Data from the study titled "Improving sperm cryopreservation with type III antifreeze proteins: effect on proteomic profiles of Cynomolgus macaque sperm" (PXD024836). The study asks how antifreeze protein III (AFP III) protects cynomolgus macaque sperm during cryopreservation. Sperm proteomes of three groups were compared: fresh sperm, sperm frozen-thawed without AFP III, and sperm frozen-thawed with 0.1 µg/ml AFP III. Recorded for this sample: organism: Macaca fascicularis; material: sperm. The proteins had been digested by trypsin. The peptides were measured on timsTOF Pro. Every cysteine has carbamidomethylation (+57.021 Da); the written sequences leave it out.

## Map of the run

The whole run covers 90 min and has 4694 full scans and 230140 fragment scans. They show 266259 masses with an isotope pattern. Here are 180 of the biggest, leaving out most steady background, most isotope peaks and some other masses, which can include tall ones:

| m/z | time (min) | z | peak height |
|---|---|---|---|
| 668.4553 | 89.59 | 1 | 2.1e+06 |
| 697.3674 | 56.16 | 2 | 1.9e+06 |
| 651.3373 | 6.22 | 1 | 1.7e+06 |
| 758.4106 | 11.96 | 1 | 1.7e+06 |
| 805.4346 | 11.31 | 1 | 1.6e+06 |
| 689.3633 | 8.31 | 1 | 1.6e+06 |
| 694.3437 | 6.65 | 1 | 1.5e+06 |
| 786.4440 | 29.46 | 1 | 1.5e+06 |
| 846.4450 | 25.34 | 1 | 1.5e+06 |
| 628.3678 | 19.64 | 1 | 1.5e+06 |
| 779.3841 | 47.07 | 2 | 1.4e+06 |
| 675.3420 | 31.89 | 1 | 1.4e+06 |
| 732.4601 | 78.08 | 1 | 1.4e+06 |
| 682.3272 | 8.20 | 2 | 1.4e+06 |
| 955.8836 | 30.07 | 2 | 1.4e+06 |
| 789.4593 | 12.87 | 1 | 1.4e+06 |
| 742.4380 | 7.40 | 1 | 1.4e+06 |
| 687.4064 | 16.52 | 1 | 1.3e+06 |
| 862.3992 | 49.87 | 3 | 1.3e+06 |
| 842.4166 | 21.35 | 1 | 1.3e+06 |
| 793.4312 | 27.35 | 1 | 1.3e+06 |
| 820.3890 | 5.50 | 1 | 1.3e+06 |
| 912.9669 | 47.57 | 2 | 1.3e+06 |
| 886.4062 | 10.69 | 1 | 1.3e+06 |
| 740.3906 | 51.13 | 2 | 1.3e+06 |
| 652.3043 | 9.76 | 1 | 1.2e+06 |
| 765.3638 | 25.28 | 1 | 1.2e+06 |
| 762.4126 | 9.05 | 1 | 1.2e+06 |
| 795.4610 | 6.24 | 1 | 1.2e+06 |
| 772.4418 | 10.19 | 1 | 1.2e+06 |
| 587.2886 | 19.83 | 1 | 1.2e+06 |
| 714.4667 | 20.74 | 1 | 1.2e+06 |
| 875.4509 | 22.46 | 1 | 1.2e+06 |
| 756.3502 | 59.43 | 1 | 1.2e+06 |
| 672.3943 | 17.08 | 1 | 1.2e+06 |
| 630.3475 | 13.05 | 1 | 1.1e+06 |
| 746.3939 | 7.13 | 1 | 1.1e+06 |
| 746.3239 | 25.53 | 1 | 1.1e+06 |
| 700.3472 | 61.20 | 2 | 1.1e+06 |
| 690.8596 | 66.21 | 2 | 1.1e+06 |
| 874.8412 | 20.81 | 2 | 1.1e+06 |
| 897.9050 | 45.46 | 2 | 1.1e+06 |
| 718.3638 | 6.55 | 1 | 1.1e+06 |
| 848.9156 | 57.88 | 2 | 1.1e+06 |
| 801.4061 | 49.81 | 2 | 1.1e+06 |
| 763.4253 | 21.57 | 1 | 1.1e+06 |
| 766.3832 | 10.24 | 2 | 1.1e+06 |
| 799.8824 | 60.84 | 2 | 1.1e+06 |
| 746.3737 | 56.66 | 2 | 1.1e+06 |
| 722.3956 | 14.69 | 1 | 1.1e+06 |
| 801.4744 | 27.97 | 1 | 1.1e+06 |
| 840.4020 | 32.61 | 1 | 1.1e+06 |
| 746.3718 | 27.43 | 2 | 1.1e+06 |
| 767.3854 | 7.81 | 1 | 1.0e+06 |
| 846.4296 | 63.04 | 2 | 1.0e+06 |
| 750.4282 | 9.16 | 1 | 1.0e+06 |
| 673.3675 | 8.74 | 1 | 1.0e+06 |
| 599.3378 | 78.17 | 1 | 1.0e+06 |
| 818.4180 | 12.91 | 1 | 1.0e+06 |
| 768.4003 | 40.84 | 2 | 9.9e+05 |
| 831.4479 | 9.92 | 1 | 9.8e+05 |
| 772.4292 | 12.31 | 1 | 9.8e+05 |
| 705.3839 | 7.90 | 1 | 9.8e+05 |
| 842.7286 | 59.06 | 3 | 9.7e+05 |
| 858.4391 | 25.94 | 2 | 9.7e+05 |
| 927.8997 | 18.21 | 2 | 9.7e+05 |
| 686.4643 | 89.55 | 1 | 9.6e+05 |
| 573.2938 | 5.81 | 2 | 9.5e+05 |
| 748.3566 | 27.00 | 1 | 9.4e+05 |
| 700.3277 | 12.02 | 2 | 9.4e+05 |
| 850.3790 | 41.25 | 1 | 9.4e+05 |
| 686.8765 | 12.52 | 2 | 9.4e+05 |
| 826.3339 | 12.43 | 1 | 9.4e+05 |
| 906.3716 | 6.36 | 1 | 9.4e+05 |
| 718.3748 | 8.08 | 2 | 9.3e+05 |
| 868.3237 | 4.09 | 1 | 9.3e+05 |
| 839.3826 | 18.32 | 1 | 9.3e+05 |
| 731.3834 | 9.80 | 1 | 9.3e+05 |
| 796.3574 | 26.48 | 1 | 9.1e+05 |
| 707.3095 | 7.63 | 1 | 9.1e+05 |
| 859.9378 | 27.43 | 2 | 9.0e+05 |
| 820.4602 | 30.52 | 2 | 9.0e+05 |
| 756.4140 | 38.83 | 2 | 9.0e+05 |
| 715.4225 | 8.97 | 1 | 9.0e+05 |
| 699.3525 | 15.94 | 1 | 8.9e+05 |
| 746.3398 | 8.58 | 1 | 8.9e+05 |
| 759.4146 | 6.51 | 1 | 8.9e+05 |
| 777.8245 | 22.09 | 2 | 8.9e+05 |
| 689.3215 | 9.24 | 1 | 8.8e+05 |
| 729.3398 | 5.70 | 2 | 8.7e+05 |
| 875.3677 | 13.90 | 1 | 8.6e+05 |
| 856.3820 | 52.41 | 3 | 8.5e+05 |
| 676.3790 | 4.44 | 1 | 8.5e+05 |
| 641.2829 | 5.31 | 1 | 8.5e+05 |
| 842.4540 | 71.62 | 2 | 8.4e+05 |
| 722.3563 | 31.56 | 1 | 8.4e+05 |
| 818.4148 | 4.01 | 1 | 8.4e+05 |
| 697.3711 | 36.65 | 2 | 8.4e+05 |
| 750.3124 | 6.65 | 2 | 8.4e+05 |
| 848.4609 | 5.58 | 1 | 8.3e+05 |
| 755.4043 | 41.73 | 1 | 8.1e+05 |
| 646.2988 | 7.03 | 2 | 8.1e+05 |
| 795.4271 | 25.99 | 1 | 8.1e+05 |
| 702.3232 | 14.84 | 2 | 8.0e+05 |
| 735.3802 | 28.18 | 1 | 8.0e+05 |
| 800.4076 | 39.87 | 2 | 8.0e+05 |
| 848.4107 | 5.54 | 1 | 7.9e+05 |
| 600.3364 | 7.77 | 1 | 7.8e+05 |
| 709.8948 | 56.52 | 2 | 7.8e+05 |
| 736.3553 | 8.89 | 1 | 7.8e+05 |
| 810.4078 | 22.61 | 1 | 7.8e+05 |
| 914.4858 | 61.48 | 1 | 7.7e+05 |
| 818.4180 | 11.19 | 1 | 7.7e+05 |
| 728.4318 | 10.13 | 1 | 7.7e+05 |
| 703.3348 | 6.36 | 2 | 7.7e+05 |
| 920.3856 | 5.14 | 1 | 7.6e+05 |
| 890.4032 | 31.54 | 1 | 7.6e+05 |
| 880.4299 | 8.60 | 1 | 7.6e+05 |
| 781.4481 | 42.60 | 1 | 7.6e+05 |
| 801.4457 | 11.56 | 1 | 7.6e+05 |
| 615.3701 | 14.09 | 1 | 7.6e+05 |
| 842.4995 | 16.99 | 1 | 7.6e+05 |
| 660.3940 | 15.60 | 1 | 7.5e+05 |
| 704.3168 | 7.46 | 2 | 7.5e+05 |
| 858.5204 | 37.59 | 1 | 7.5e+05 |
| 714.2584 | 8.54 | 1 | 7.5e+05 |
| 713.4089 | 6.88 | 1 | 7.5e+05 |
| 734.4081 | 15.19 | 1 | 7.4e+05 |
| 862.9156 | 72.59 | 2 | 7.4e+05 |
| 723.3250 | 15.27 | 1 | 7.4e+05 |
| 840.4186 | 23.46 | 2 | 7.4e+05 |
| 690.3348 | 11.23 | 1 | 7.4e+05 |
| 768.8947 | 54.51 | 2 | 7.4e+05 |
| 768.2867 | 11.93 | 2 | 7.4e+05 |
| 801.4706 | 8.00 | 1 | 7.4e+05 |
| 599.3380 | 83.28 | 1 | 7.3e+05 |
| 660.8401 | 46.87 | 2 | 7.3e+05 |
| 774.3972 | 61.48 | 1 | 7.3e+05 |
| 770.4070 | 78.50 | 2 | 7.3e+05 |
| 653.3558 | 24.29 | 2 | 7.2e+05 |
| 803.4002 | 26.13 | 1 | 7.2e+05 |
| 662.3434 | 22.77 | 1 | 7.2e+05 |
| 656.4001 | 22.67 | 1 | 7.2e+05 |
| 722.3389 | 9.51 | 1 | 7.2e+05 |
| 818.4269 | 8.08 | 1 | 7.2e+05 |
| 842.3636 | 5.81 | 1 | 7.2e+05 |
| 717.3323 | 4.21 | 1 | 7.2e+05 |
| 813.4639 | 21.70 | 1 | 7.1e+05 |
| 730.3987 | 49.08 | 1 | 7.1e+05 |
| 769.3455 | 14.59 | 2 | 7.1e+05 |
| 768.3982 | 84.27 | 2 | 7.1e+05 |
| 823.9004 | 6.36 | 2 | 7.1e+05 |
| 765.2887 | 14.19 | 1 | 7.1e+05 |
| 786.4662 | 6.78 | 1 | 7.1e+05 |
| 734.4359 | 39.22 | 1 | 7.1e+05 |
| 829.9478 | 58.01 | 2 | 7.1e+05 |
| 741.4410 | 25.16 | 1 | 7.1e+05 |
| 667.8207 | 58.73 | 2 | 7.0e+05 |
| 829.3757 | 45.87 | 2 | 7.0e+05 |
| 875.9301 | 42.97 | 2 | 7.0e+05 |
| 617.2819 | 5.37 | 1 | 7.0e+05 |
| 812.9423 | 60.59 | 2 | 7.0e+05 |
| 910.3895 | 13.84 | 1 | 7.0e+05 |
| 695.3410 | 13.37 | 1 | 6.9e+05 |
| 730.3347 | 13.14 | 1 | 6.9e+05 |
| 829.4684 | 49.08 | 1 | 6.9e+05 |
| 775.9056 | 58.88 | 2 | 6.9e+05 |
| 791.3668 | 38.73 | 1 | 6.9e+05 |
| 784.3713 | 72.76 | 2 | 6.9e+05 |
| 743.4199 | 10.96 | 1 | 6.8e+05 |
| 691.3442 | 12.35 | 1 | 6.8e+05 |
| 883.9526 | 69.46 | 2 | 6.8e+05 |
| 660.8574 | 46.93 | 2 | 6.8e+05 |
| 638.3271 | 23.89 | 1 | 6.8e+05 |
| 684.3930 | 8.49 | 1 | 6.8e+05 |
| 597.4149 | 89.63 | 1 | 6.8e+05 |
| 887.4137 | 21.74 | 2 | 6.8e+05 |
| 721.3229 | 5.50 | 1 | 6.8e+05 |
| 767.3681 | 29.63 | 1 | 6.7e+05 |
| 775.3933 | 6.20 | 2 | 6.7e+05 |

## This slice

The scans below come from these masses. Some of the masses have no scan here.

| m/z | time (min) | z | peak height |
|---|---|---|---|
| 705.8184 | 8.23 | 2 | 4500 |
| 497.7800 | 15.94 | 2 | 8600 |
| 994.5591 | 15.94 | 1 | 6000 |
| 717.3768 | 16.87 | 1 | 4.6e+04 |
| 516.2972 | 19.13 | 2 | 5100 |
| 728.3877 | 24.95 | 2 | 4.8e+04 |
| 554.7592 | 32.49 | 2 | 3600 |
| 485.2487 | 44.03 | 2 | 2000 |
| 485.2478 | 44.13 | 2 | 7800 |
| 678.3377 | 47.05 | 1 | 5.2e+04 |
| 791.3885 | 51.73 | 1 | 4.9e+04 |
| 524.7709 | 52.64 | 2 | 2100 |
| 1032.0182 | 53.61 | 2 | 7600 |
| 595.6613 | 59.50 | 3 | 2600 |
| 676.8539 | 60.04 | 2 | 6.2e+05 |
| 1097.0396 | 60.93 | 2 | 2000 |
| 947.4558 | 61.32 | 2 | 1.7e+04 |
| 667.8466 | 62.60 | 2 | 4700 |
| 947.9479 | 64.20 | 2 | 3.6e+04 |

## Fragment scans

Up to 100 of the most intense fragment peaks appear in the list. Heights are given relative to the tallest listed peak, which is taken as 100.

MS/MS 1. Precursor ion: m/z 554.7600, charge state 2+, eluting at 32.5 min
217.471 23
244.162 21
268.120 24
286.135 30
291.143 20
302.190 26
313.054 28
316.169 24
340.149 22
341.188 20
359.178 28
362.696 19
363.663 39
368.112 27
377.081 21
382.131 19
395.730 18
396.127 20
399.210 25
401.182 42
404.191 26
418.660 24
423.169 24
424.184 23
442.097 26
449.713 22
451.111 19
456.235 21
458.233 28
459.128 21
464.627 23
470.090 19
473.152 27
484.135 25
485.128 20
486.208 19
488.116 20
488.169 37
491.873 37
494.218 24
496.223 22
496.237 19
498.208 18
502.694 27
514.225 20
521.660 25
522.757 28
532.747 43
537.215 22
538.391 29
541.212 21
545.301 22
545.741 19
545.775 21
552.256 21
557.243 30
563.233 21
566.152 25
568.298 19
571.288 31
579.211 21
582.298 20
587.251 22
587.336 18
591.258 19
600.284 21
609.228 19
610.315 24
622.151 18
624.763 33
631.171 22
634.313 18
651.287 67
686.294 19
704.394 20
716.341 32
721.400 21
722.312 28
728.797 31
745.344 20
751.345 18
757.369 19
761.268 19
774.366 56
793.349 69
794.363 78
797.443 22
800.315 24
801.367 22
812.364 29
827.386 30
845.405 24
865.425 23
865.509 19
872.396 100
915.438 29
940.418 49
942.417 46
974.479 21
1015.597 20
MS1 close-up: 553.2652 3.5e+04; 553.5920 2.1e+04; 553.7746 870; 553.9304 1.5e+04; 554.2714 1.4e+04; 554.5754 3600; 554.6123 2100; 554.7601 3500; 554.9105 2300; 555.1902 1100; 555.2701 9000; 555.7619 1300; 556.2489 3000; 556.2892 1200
Call: APFAAHGYGAF, 0.99
Interpreted peaks: 872.396: b9, 793.349: y8, 651.287: y6, 940.418: y9, 458.233: b5, 722.312: y7, 316.169: b3, 514.225: y5, 634.313: b7-H2O

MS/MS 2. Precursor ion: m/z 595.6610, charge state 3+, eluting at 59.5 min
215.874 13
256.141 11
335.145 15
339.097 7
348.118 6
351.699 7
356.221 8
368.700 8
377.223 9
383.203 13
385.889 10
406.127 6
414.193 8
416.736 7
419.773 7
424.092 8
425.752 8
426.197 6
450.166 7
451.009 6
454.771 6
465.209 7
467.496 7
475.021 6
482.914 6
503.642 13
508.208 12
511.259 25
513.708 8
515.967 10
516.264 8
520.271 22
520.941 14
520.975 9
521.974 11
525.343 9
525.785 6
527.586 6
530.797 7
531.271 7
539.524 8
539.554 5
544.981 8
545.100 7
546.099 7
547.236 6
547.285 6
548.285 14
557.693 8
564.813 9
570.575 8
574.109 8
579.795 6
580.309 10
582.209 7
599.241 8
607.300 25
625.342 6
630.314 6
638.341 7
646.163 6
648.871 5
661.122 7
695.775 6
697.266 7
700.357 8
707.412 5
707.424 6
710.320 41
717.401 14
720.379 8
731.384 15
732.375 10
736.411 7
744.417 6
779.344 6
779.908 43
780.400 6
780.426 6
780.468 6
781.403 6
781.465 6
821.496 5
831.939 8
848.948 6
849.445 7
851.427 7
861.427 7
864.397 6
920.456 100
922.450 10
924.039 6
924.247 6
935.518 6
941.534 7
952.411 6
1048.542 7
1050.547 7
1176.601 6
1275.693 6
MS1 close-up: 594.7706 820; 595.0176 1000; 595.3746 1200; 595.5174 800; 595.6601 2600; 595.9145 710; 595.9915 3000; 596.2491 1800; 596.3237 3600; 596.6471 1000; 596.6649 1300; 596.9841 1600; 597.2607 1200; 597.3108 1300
Call: LIPWVQKPIIFDCR, 0.99
Interpreted peaks: 920.456: y7, 779.908: y12++, 710.320: y5, 511.259: int(PWVQ), 520.271: y12+++, 731.384: y11++, 335.145: y2, 717.401: b12-NH3++, 383.203: int(PWV), 516.264: y8-NH3++, 638.341: y10++, 1048.542: y8, 450.166: y3, 736.411: int(PWVQKP), 1275.693: y10, 1176.601: y9, 579.795: y9-H2O++

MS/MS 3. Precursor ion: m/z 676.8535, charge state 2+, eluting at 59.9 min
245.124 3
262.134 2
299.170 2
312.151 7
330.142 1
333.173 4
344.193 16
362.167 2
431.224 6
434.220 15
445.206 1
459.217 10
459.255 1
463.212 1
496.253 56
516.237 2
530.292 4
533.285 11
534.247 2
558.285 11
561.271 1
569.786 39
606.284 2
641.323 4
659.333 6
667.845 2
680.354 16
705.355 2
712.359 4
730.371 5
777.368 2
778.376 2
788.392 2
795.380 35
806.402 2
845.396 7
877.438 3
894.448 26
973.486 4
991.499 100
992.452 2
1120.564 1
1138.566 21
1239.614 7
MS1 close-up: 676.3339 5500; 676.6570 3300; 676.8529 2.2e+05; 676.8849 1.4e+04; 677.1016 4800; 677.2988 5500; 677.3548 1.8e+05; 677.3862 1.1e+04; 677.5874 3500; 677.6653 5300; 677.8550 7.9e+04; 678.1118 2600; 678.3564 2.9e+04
Call: ITFPVDFVTADK, 0.99
Interpreted peaks: 991.499: y9, 496.253: y9++, 569.786: y10++, 795.380: y7, 894.448: y8, 1138.566: y10, 344.193: b3-H2O, 680.354: y6, 434.220: y4, 558.285: int(PVDFV), 533.285: y5, 459.217: int(FPVD), 312.151: int(PVD), 1239.614: y11, 659.333: int(PVDFVT), 333.173: y3, 973.486: y9-H2O, 245.124: int(FP), 362.167: int(VDF), 262.134: y2, 667.845: p-H2O++, 778.376: y7-H2O iso1, 777.368: y7-H2O, 1120.564: y10-H2O, 459.255: b4, 561.271: y10-NH3++, 463.212: int(DFVT)

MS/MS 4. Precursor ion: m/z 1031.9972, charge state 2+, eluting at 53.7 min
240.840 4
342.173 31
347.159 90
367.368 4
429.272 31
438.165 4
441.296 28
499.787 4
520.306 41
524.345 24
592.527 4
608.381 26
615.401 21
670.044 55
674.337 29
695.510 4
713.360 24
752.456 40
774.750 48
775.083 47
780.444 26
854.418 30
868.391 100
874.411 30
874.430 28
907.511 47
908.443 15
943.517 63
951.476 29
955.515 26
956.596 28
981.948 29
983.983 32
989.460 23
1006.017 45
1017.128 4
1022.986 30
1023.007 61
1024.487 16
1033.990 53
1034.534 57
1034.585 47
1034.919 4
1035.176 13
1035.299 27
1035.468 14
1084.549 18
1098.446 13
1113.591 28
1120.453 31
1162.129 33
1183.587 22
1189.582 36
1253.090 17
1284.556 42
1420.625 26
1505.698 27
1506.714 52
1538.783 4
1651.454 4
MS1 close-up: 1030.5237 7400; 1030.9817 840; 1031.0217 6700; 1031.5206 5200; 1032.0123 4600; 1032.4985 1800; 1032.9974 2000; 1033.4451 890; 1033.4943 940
Call: TILLTTHYMDEADVLGDR, 0.90
Interpreted peaks: 868.391: y15++, 347.159: y3, 943.517: b8, 1023.007: p-H2O++, 752.456: a7, 1189.582: b10, 674.337: y6, 441.296: b4, 874.430: y8, 780.444: b7, 1420.625: y12, 524.345: b5-H2O, 989.460: y9

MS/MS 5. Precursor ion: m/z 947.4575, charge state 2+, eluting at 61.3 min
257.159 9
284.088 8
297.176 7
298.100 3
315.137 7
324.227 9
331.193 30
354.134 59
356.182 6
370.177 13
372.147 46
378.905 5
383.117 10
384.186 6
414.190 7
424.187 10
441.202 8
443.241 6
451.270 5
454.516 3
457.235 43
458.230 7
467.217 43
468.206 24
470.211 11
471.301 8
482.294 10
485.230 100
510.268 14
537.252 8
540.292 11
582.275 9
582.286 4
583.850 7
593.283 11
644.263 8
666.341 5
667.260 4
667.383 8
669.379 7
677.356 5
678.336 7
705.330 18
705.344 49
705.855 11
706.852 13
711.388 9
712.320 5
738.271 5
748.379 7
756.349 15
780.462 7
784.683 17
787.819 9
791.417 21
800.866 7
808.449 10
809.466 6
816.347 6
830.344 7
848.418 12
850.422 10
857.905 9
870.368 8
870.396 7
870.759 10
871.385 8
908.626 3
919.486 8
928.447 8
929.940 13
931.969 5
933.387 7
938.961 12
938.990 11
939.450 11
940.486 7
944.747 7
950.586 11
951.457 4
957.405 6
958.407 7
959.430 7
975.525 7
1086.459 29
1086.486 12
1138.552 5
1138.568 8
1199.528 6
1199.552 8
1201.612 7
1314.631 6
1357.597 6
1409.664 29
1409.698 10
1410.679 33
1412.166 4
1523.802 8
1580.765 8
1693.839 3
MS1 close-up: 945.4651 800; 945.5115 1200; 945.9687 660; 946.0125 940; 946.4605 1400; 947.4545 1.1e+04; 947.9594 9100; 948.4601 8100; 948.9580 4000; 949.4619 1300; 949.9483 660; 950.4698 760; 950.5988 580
Call: EANGLPLIESNYFDPSK, 0.99
Interpreted peaks: 485.230: b5, 354.134: b4-H2O, 705.344: y12++, 372.147: b4, 457.235: a5, 467.217: b5-H2O, 331.193: y3, 468.206: b5-NH3, 791.417: b8-NH3, 756.349: y6, 1086.486: y9, 938.961: p-NH3++, 593.283: y5, 470.211: y8-H2O++, 808.449: b8, 1409.698: y12, 324.227: int(LPL), 919.486: b9-H2O, 1138.568: b11, 1199.552: y10, 870.396: y7, 678.336: b7-NH3, 677.356: b7-H2O, 582.286: b6, 298.100: b3-NH3, 1693.839: y15

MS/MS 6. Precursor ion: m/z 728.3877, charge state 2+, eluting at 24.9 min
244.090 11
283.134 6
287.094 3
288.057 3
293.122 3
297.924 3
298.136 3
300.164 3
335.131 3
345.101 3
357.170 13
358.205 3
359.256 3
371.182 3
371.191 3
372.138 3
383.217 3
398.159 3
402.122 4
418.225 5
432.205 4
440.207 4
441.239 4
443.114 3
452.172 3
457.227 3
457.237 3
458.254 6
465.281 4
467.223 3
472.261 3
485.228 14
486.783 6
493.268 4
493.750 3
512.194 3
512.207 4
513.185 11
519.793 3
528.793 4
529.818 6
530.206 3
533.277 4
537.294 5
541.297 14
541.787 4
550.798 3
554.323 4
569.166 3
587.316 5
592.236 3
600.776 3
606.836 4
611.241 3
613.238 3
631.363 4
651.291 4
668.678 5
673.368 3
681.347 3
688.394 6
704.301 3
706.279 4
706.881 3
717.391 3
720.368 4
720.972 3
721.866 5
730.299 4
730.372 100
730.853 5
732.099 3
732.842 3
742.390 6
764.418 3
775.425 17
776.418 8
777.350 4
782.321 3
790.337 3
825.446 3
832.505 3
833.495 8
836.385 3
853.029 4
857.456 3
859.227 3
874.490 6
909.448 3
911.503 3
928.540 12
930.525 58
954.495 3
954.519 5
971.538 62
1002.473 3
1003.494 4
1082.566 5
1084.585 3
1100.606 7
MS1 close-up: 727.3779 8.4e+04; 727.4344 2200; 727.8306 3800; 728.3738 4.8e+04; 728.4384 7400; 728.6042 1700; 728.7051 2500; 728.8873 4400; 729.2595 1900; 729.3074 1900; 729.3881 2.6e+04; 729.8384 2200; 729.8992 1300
Call: GGEIQPVSVK[Carbamyl]VGDK, 0.85
Interpreted peaks: 971.538: y9, 775.425: y7, 541.297: y10-H2O++, 485.228: b5, 357.170: b4, 244.090: b3, 874.490: y8, 688.394: y6, 418.225: y4, 1082.566: y10-NH3, 954.519: y9-NH3, 554.323: int(PVSVK[Carbamyl]), 606.836: y11++, 541.787: y10-NH3++, 467.223: b5-H2O, 457.237: a5, 681.347: b7, 358.205: int(SVK[Carbamyl]), 371.191: int(EIQ), 857.456: y8-NH3

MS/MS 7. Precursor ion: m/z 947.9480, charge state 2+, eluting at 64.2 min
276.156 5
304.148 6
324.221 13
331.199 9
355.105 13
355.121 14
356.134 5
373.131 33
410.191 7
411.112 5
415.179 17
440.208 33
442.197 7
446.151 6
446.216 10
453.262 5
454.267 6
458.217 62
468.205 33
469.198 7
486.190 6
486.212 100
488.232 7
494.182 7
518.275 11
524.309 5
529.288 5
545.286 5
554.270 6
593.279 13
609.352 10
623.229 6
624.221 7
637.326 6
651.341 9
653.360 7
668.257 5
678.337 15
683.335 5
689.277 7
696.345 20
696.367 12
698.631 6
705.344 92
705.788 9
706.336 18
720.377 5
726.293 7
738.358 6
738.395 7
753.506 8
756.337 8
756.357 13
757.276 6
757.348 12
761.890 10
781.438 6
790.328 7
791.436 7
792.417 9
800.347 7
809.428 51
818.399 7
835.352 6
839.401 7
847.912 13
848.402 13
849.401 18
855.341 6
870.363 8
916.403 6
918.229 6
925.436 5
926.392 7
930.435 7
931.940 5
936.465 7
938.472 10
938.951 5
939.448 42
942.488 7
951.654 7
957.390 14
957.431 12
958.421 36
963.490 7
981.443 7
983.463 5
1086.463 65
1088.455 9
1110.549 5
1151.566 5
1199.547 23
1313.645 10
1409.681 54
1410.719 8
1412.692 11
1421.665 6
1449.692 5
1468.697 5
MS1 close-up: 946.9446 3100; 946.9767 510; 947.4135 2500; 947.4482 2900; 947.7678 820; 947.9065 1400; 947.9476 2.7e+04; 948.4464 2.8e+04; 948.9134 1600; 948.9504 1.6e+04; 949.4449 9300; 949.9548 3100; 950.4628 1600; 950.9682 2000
Relative to scan 5, the neutral mass is about 0.98 Da heavier. The peaks in common include scan 5's y3, y5, y6, y9, y10, y12 and y12++. Shifted by that mass: that scan's b4 to 373.131, b5 to 486.212, b8 to 809.428.
Call: EAN[Deamidated]GLPLIESNYFDPSK, 0.95
Interpreted peaks: 486.212: b5, 705.344: y12++, 1086.463: y9, 458.217: a5, 1409.681: y12, 809.428: b8, 939.448: p-NH3++, 468.205: b5-H2O, 373.131: b4, 1199.547: y10, 696.345: b7, 678.337: b7-H2O, 355.121: b4-H2O, 593.279: y5, 756.357: y6, 847.912: y15++, 957.431: y8, 761.890: y13++, 938.472: b9, 446.216: y4, 331.199: y3, 792.417: b8-NH3, 791.436: b8-H2O, 494.182: int(ESNY), 839.401: y15-NH3++, 469.198: b5-NH3, 738.358: y6-H2O, 781.438: a8, 1449.692: b13, 938.951: p-H2O++

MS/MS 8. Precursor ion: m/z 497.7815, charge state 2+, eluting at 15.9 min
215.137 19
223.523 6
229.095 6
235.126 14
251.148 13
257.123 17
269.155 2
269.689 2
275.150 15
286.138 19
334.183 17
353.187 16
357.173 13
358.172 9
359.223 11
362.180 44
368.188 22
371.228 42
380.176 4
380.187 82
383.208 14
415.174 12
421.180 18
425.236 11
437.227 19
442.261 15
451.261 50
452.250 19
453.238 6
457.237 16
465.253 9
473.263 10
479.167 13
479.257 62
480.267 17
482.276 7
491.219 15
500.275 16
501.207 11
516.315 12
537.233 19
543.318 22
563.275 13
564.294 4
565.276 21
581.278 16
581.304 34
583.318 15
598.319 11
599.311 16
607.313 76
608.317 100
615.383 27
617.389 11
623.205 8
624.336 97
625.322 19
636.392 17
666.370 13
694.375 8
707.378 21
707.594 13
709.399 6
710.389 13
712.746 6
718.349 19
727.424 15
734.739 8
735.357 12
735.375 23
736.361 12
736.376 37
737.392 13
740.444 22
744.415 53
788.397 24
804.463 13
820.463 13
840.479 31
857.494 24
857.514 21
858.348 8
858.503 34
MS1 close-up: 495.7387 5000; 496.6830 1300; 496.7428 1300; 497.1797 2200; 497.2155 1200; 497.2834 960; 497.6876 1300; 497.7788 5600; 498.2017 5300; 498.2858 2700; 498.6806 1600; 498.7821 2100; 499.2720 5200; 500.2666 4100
Call: HLEVQQLK, 0.99
Interpreted peaks: 380.187: b3, 607.313: b5, 479.257: b4, 744.415: y6, 451.261: a4, 362.180: b3-H2O, 371.228: y3-NH3, 840.479: y7-NH3, 615.383: y5, 735.375: b6, 368.188: b6++, 857.514: y7, 707.378: a6, 718.349: b6-NH3, 357.173: int(EVQ), 251.148: b2, 516.315: y4

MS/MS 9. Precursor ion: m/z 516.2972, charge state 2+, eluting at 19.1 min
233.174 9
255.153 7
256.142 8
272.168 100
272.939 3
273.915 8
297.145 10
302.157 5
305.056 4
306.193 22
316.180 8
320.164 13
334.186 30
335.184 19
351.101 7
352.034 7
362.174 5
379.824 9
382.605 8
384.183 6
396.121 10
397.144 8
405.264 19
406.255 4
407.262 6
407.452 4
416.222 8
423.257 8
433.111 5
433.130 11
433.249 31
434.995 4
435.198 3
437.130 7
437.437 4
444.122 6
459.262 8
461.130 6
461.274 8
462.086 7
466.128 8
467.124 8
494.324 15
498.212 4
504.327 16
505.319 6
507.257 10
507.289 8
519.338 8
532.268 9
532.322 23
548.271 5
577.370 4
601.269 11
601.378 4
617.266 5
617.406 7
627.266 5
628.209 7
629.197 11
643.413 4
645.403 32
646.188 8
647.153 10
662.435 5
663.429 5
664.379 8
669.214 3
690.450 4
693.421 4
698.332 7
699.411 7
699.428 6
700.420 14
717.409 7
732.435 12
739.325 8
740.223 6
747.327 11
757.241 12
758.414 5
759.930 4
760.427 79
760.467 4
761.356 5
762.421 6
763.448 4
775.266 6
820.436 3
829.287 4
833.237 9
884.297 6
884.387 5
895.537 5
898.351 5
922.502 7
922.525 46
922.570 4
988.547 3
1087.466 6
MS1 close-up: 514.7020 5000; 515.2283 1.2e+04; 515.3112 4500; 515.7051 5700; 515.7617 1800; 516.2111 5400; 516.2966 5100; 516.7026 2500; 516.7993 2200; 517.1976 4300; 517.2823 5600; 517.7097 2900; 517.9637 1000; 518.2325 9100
Call: HT[Dehydrated]LVVLDPR, 0.85
Interpreted peaks: 272.168: y2, 760.427: b7, 645.403: b6, 433.249: b4, 334.186: b3, 532.322: b5, 306.193: a3, 504.327: a5, 732.435: a7, 507.289: p-H2O++, 316.180: b3-H2O, 617.406: a6, 406.255: y7++

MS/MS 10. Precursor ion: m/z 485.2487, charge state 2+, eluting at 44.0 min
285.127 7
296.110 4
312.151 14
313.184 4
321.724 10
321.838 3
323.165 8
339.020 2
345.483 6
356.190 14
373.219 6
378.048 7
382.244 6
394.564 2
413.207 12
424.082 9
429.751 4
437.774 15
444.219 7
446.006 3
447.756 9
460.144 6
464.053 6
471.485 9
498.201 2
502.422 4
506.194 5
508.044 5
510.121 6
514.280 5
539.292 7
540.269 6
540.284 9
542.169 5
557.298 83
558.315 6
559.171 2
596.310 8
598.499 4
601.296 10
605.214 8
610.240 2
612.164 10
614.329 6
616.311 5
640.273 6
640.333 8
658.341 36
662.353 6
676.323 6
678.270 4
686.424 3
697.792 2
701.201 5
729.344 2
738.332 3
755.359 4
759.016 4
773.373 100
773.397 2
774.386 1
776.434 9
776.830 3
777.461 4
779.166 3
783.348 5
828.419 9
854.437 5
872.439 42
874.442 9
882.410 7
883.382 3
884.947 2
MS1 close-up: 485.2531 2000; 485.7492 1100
Call: PVDTPSPTR, 0.99
Interpreted peaks: 773.373: y7, 557.298: y5, 872.439: y8, 658.341: y6, 356.190: y3-NH3, 312.151: b3, 413.207: b4, 540.284: y5-NH3, 640.333: y6-H2O, 539.292: y5-H2O, 373.219: y3, 676.323: b7-H2O, 854.437: y8-H2O, 755.359: y7-H2O

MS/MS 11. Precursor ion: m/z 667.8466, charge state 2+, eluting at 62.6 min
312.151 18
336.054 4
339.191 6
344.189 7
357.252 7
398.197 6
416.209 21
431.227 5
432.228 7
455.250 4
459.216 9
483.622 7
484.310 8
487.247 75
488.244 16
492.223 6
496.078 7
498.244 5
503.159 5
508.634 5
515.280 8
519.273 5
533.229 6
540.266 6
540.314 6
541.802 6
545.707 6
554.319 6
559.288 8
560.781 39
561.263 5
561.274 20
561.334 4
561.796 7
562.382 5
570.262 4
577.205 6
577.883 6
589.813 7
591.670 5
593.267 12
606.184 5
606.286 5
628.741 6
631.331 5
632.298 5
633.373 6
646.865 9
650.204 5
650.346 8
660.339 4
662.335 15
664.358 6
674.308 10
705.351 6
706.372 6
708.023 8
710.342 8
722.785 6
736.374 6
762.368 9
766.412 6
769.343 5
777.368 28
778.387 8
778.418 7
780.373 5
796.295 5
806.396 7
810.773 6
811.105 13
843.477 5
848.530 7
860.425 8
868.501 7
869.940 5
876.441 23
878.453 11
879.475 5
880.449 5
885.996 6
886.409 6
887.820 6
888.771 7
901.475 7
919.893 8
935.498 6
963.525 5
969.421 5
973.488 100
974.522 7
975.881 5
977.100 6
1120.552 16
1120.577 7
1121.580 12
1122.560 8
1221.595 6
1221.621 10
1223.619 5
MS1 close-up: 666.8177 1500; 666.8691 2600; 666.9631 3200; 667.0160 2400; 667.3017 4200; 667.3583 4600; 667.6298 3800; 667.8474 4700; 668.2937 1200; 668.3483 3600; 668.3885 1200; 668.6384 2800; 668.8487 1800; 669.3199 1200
Relative to scan 3, the neutral mass is about 18.01 Da lighter. Shifted by that mass: that scan's y4 to 416.209, y5 to 515.280, y7 to 777.368, y8 to 876.441, y9 to 973.488.
Call: ITFPVDFVT[Dehydrated]ADK, 0.55; else ITFPVDFVTAD[Dehydrated]K, 0.35
Interpreted peaks for the leading candidate: 973.488: y9, 487.247: y9++, 560.781: y10++, 777.368: y7, 876.441: y8, 416.209: y4, 312.151: int(PVD), 1120.552: y10, 459.216: int(FPVD), 515.280: y5, 901.475: b8-H2O, 540.314: b5-H2O, 398.197: y4-H2O, 1221.595: y11

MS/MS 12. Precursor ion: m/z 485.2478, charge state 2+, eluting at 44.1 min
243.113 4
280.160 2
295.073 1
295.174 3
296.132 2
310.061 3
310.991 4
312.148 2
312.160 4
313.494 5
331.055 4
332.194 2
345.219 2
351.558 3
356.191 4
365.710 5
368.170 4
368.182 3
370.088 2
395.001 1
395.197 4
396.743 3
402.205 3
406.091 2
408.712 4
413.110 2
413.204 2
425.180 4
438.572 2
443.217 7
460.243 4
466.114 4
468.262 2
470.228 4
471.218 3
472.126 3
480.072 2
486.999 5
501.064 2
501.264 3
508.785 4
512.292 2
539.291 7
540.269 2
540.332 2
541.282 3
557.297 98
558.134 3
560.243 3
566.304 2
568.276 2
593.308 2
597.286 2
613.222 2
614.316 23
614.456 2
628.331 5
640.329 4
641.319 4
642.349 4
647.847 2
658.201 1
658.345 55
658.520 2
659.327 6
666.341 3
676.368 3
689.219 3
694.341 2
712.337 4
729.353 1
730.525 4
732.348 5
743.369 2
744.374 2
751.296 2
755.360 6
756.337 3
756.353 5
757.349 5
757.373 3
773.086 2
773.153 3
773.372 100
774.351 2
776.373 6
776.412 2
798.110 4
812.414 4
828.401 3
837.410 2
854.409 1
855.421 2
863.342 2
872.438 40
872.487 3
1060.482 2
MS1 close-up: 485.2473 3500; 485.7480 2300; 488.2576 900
The same precursor as scan 10 and at about the same time. Shared peaks include scan 10's b3, b4, y5, y6, y7 and y8.
Call: PVDTPSPTR, 0.99
Interpreted peaks: 773.372: y7, 557.297: y5, 658.345: y6, 872.438: y8, 539.291: y5-H2O, 443.217: y4-NH3, 755.360: y7-H2O, 756.353: y7-NH3, 641.319: y6-NH3, 460.243: y4, 395.197: b4-H2O, 640.329: y6-H2O, 312.160: b3, 356.191: y3-NH3, 666.341: a7, 694.341: b7, 413.204: b4, 540.269: y5-NH3, 597.286: b6, 855.421: y8-NH3

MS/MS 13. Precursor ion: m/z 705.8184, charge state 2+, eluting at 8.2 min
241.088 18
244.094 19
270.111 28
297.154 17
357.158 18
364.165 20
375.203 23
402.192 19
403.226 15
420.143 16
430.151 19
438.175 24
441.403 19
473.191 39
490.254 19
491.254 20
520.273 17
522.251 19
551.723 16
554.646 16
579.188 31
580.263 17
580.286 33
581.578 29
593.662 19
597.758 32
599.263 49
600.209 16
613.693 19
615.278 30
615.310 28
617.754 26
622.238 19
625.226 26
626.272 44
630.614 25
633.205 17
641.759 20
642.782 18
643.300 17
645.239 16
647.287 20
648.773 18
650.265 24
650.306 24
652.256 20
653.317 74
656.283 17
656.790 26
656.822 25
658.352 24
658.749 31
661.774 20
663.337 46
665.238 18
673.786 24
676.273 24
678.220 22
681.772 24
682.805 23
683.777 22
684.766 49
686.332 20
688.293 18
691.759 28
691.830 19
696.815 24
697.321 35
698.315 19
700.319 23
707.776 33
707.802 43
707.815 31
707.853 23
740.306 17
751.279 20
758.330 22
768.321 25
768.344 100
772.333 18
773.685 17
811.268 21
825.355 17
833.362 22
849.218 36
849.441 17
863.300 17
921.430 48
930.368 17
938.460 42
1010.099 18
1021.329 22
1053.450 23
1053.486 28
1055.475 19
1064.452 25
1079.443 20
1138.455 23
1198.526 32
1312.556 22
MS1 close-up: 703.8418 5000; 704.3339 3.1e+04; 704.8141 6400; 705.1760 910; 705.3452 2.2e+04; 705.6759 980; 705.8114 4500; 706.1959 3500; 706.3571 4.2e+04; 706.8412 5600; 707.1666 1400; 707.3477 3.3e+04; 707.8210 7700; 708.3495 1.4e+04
Call: VNSGDGIDYSQQK, 0.99
Interpreted peaks: 768.344: y6, 653.317: y5, 599.263: y11++, 921.430: y8-NH3, 626.272: b7-NH3, 938.460: y8, 473.191: b5, 697.321: p-NH3++, 1053.486: y9, 656.790: y12++ iso1, 696.815: p-H2O++, 758.330: b8, 647.287: y12-H2O++, 490.254: y4, 656.283: y12++, 643.300: b7, 740.306: b8-H2O, 403.226: y3

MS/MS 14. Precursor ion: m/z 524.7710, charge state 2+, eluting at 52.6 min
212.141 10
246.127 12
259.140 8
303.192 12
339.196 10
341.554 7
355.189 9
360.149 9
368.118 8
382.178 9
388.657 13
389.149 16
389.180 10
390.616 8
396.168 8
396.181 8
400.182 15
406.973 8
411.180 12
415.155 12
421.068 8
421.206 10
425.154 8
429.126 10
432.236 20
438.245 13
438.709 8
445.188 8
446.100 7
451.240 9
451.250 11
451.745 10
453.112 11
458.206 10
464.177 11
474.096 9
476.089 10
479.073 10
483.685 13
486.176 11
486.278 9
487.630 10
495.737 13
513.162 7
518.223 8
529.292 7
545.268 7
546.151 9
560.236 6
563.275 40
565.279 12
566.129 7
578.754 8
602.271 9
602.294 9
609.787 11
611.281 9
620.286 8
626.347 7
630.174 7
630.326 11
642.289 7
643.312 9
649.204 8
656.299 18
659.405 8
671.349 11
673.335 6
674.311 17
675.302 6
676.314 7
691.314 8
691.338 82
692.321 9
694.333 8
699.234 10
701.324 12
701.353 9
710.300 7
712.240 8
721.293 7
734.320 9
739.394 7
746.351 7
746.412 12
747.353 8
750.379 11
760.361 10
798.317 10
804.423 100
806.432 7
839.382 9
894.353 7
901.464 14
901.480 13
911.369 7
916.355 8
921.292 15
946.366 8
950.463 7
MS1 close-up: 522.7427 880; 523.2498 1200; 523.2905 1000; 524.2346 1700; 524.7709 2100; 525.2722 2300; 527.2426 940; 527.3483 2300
Call: FPIQMEGVK, 0.99
Interpreted peaks: 804.423: y7, 691.338: y6, 563.275: y5, 432.236: y4, 656.299: int(PIQMEG), 674.311: y6-NH3, 389.149: int(QME), 901.480: y8, 451.745: y8++ iso1, 451.240: y8++, 486.278: b4, 545.268: y5-H2O, 746.351: b6, 673.335: y6-H2O

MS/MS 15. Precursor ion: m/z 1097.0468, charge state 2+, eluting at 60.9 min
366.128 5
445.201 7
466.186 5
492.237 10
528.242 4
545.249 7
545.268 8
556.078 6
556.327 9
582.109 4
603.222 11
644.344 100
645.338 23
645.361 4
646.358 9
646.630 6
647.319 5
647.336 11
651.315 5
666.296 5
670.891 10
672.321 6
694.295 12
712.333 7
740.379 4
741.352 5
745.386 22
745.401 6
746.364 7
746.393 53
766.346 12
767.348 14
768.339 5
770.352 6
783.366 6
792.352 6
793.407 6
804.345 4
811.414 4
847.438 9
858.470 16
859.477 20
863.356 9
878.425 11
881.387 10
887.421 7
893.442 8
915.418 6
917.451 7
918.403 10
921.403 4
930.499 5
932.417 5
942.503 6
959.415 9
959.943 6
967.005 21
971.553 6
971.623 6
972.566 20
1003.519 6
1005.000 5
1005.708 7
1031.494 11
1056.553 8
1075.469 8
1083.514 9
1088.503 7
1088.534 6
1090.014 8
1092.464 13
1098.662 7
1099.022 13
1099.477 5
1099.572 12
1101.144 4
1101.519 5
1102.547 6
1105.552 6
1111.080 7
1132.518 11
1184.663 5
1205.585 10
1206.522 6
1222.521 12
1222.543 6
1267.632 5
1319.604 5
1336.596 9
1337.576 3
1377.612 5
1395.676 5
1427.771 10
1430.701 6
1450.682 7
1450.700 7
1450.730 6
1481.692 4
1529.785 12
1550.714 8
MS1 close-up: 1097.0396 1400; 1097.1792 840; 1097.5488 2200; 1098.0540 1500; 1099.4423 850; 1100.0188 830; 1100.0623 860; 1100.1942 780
Call: MEYQLTNENVILTPGPAFR, 0.85
Interpreted peaks: 644.344: y6, 967.005: y17++, 858.470: y8, 766.346: b6, 1427.771: y13, 863.356: b7-NH3, 1088.534: p-NH3++, 1222.543: b10, 1430.701: b12-H2O, 745.401: y7, 971.553: y9, 1184.663: y11

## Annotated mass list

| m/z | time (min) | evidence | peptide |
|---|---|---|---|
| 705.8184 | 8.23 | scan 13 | VNSGDGIDYSQQK |
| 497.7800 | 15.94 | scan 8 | HLEVQQLK |
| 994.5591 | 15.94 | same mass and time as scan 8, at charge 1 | HLEVQQLK |
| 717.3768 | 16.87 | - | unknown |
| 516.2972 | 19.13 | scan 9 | HT[Dehydrated]LVVLDPR |
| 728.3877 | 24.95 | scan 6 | GGEIQPVSVK[Carbamyl]VGDK |
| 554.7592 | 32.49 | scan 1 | APFAAHGYGAF |
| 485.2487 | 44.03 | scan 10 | PVDTPSPTR |
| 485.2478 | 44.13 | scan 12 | PVDTPSPTR |
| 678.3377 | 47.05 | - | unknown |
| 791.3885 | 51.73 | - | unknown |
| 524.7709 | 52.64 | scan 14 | FPIQMEGVK |
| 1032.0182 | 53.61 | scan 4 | TILLTTHYMDEADVLGDR |
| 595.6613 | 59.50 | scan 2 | LIPWVQKPIIFDCR |
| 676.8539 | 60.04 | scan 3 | ITFPVDFVTADK |
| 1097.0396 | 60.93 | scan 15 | MEYQLTNENVILTPGPAFR |
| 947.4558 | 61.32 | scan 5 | EANGLPLIESNYFDPSK |
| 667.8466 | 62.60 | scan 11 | ITFPVDFVT[Dehydrated]ADK (site uncertain) |
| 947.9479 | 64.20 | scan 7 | EAN[Deamidated]GLPLIESNYFDPSK |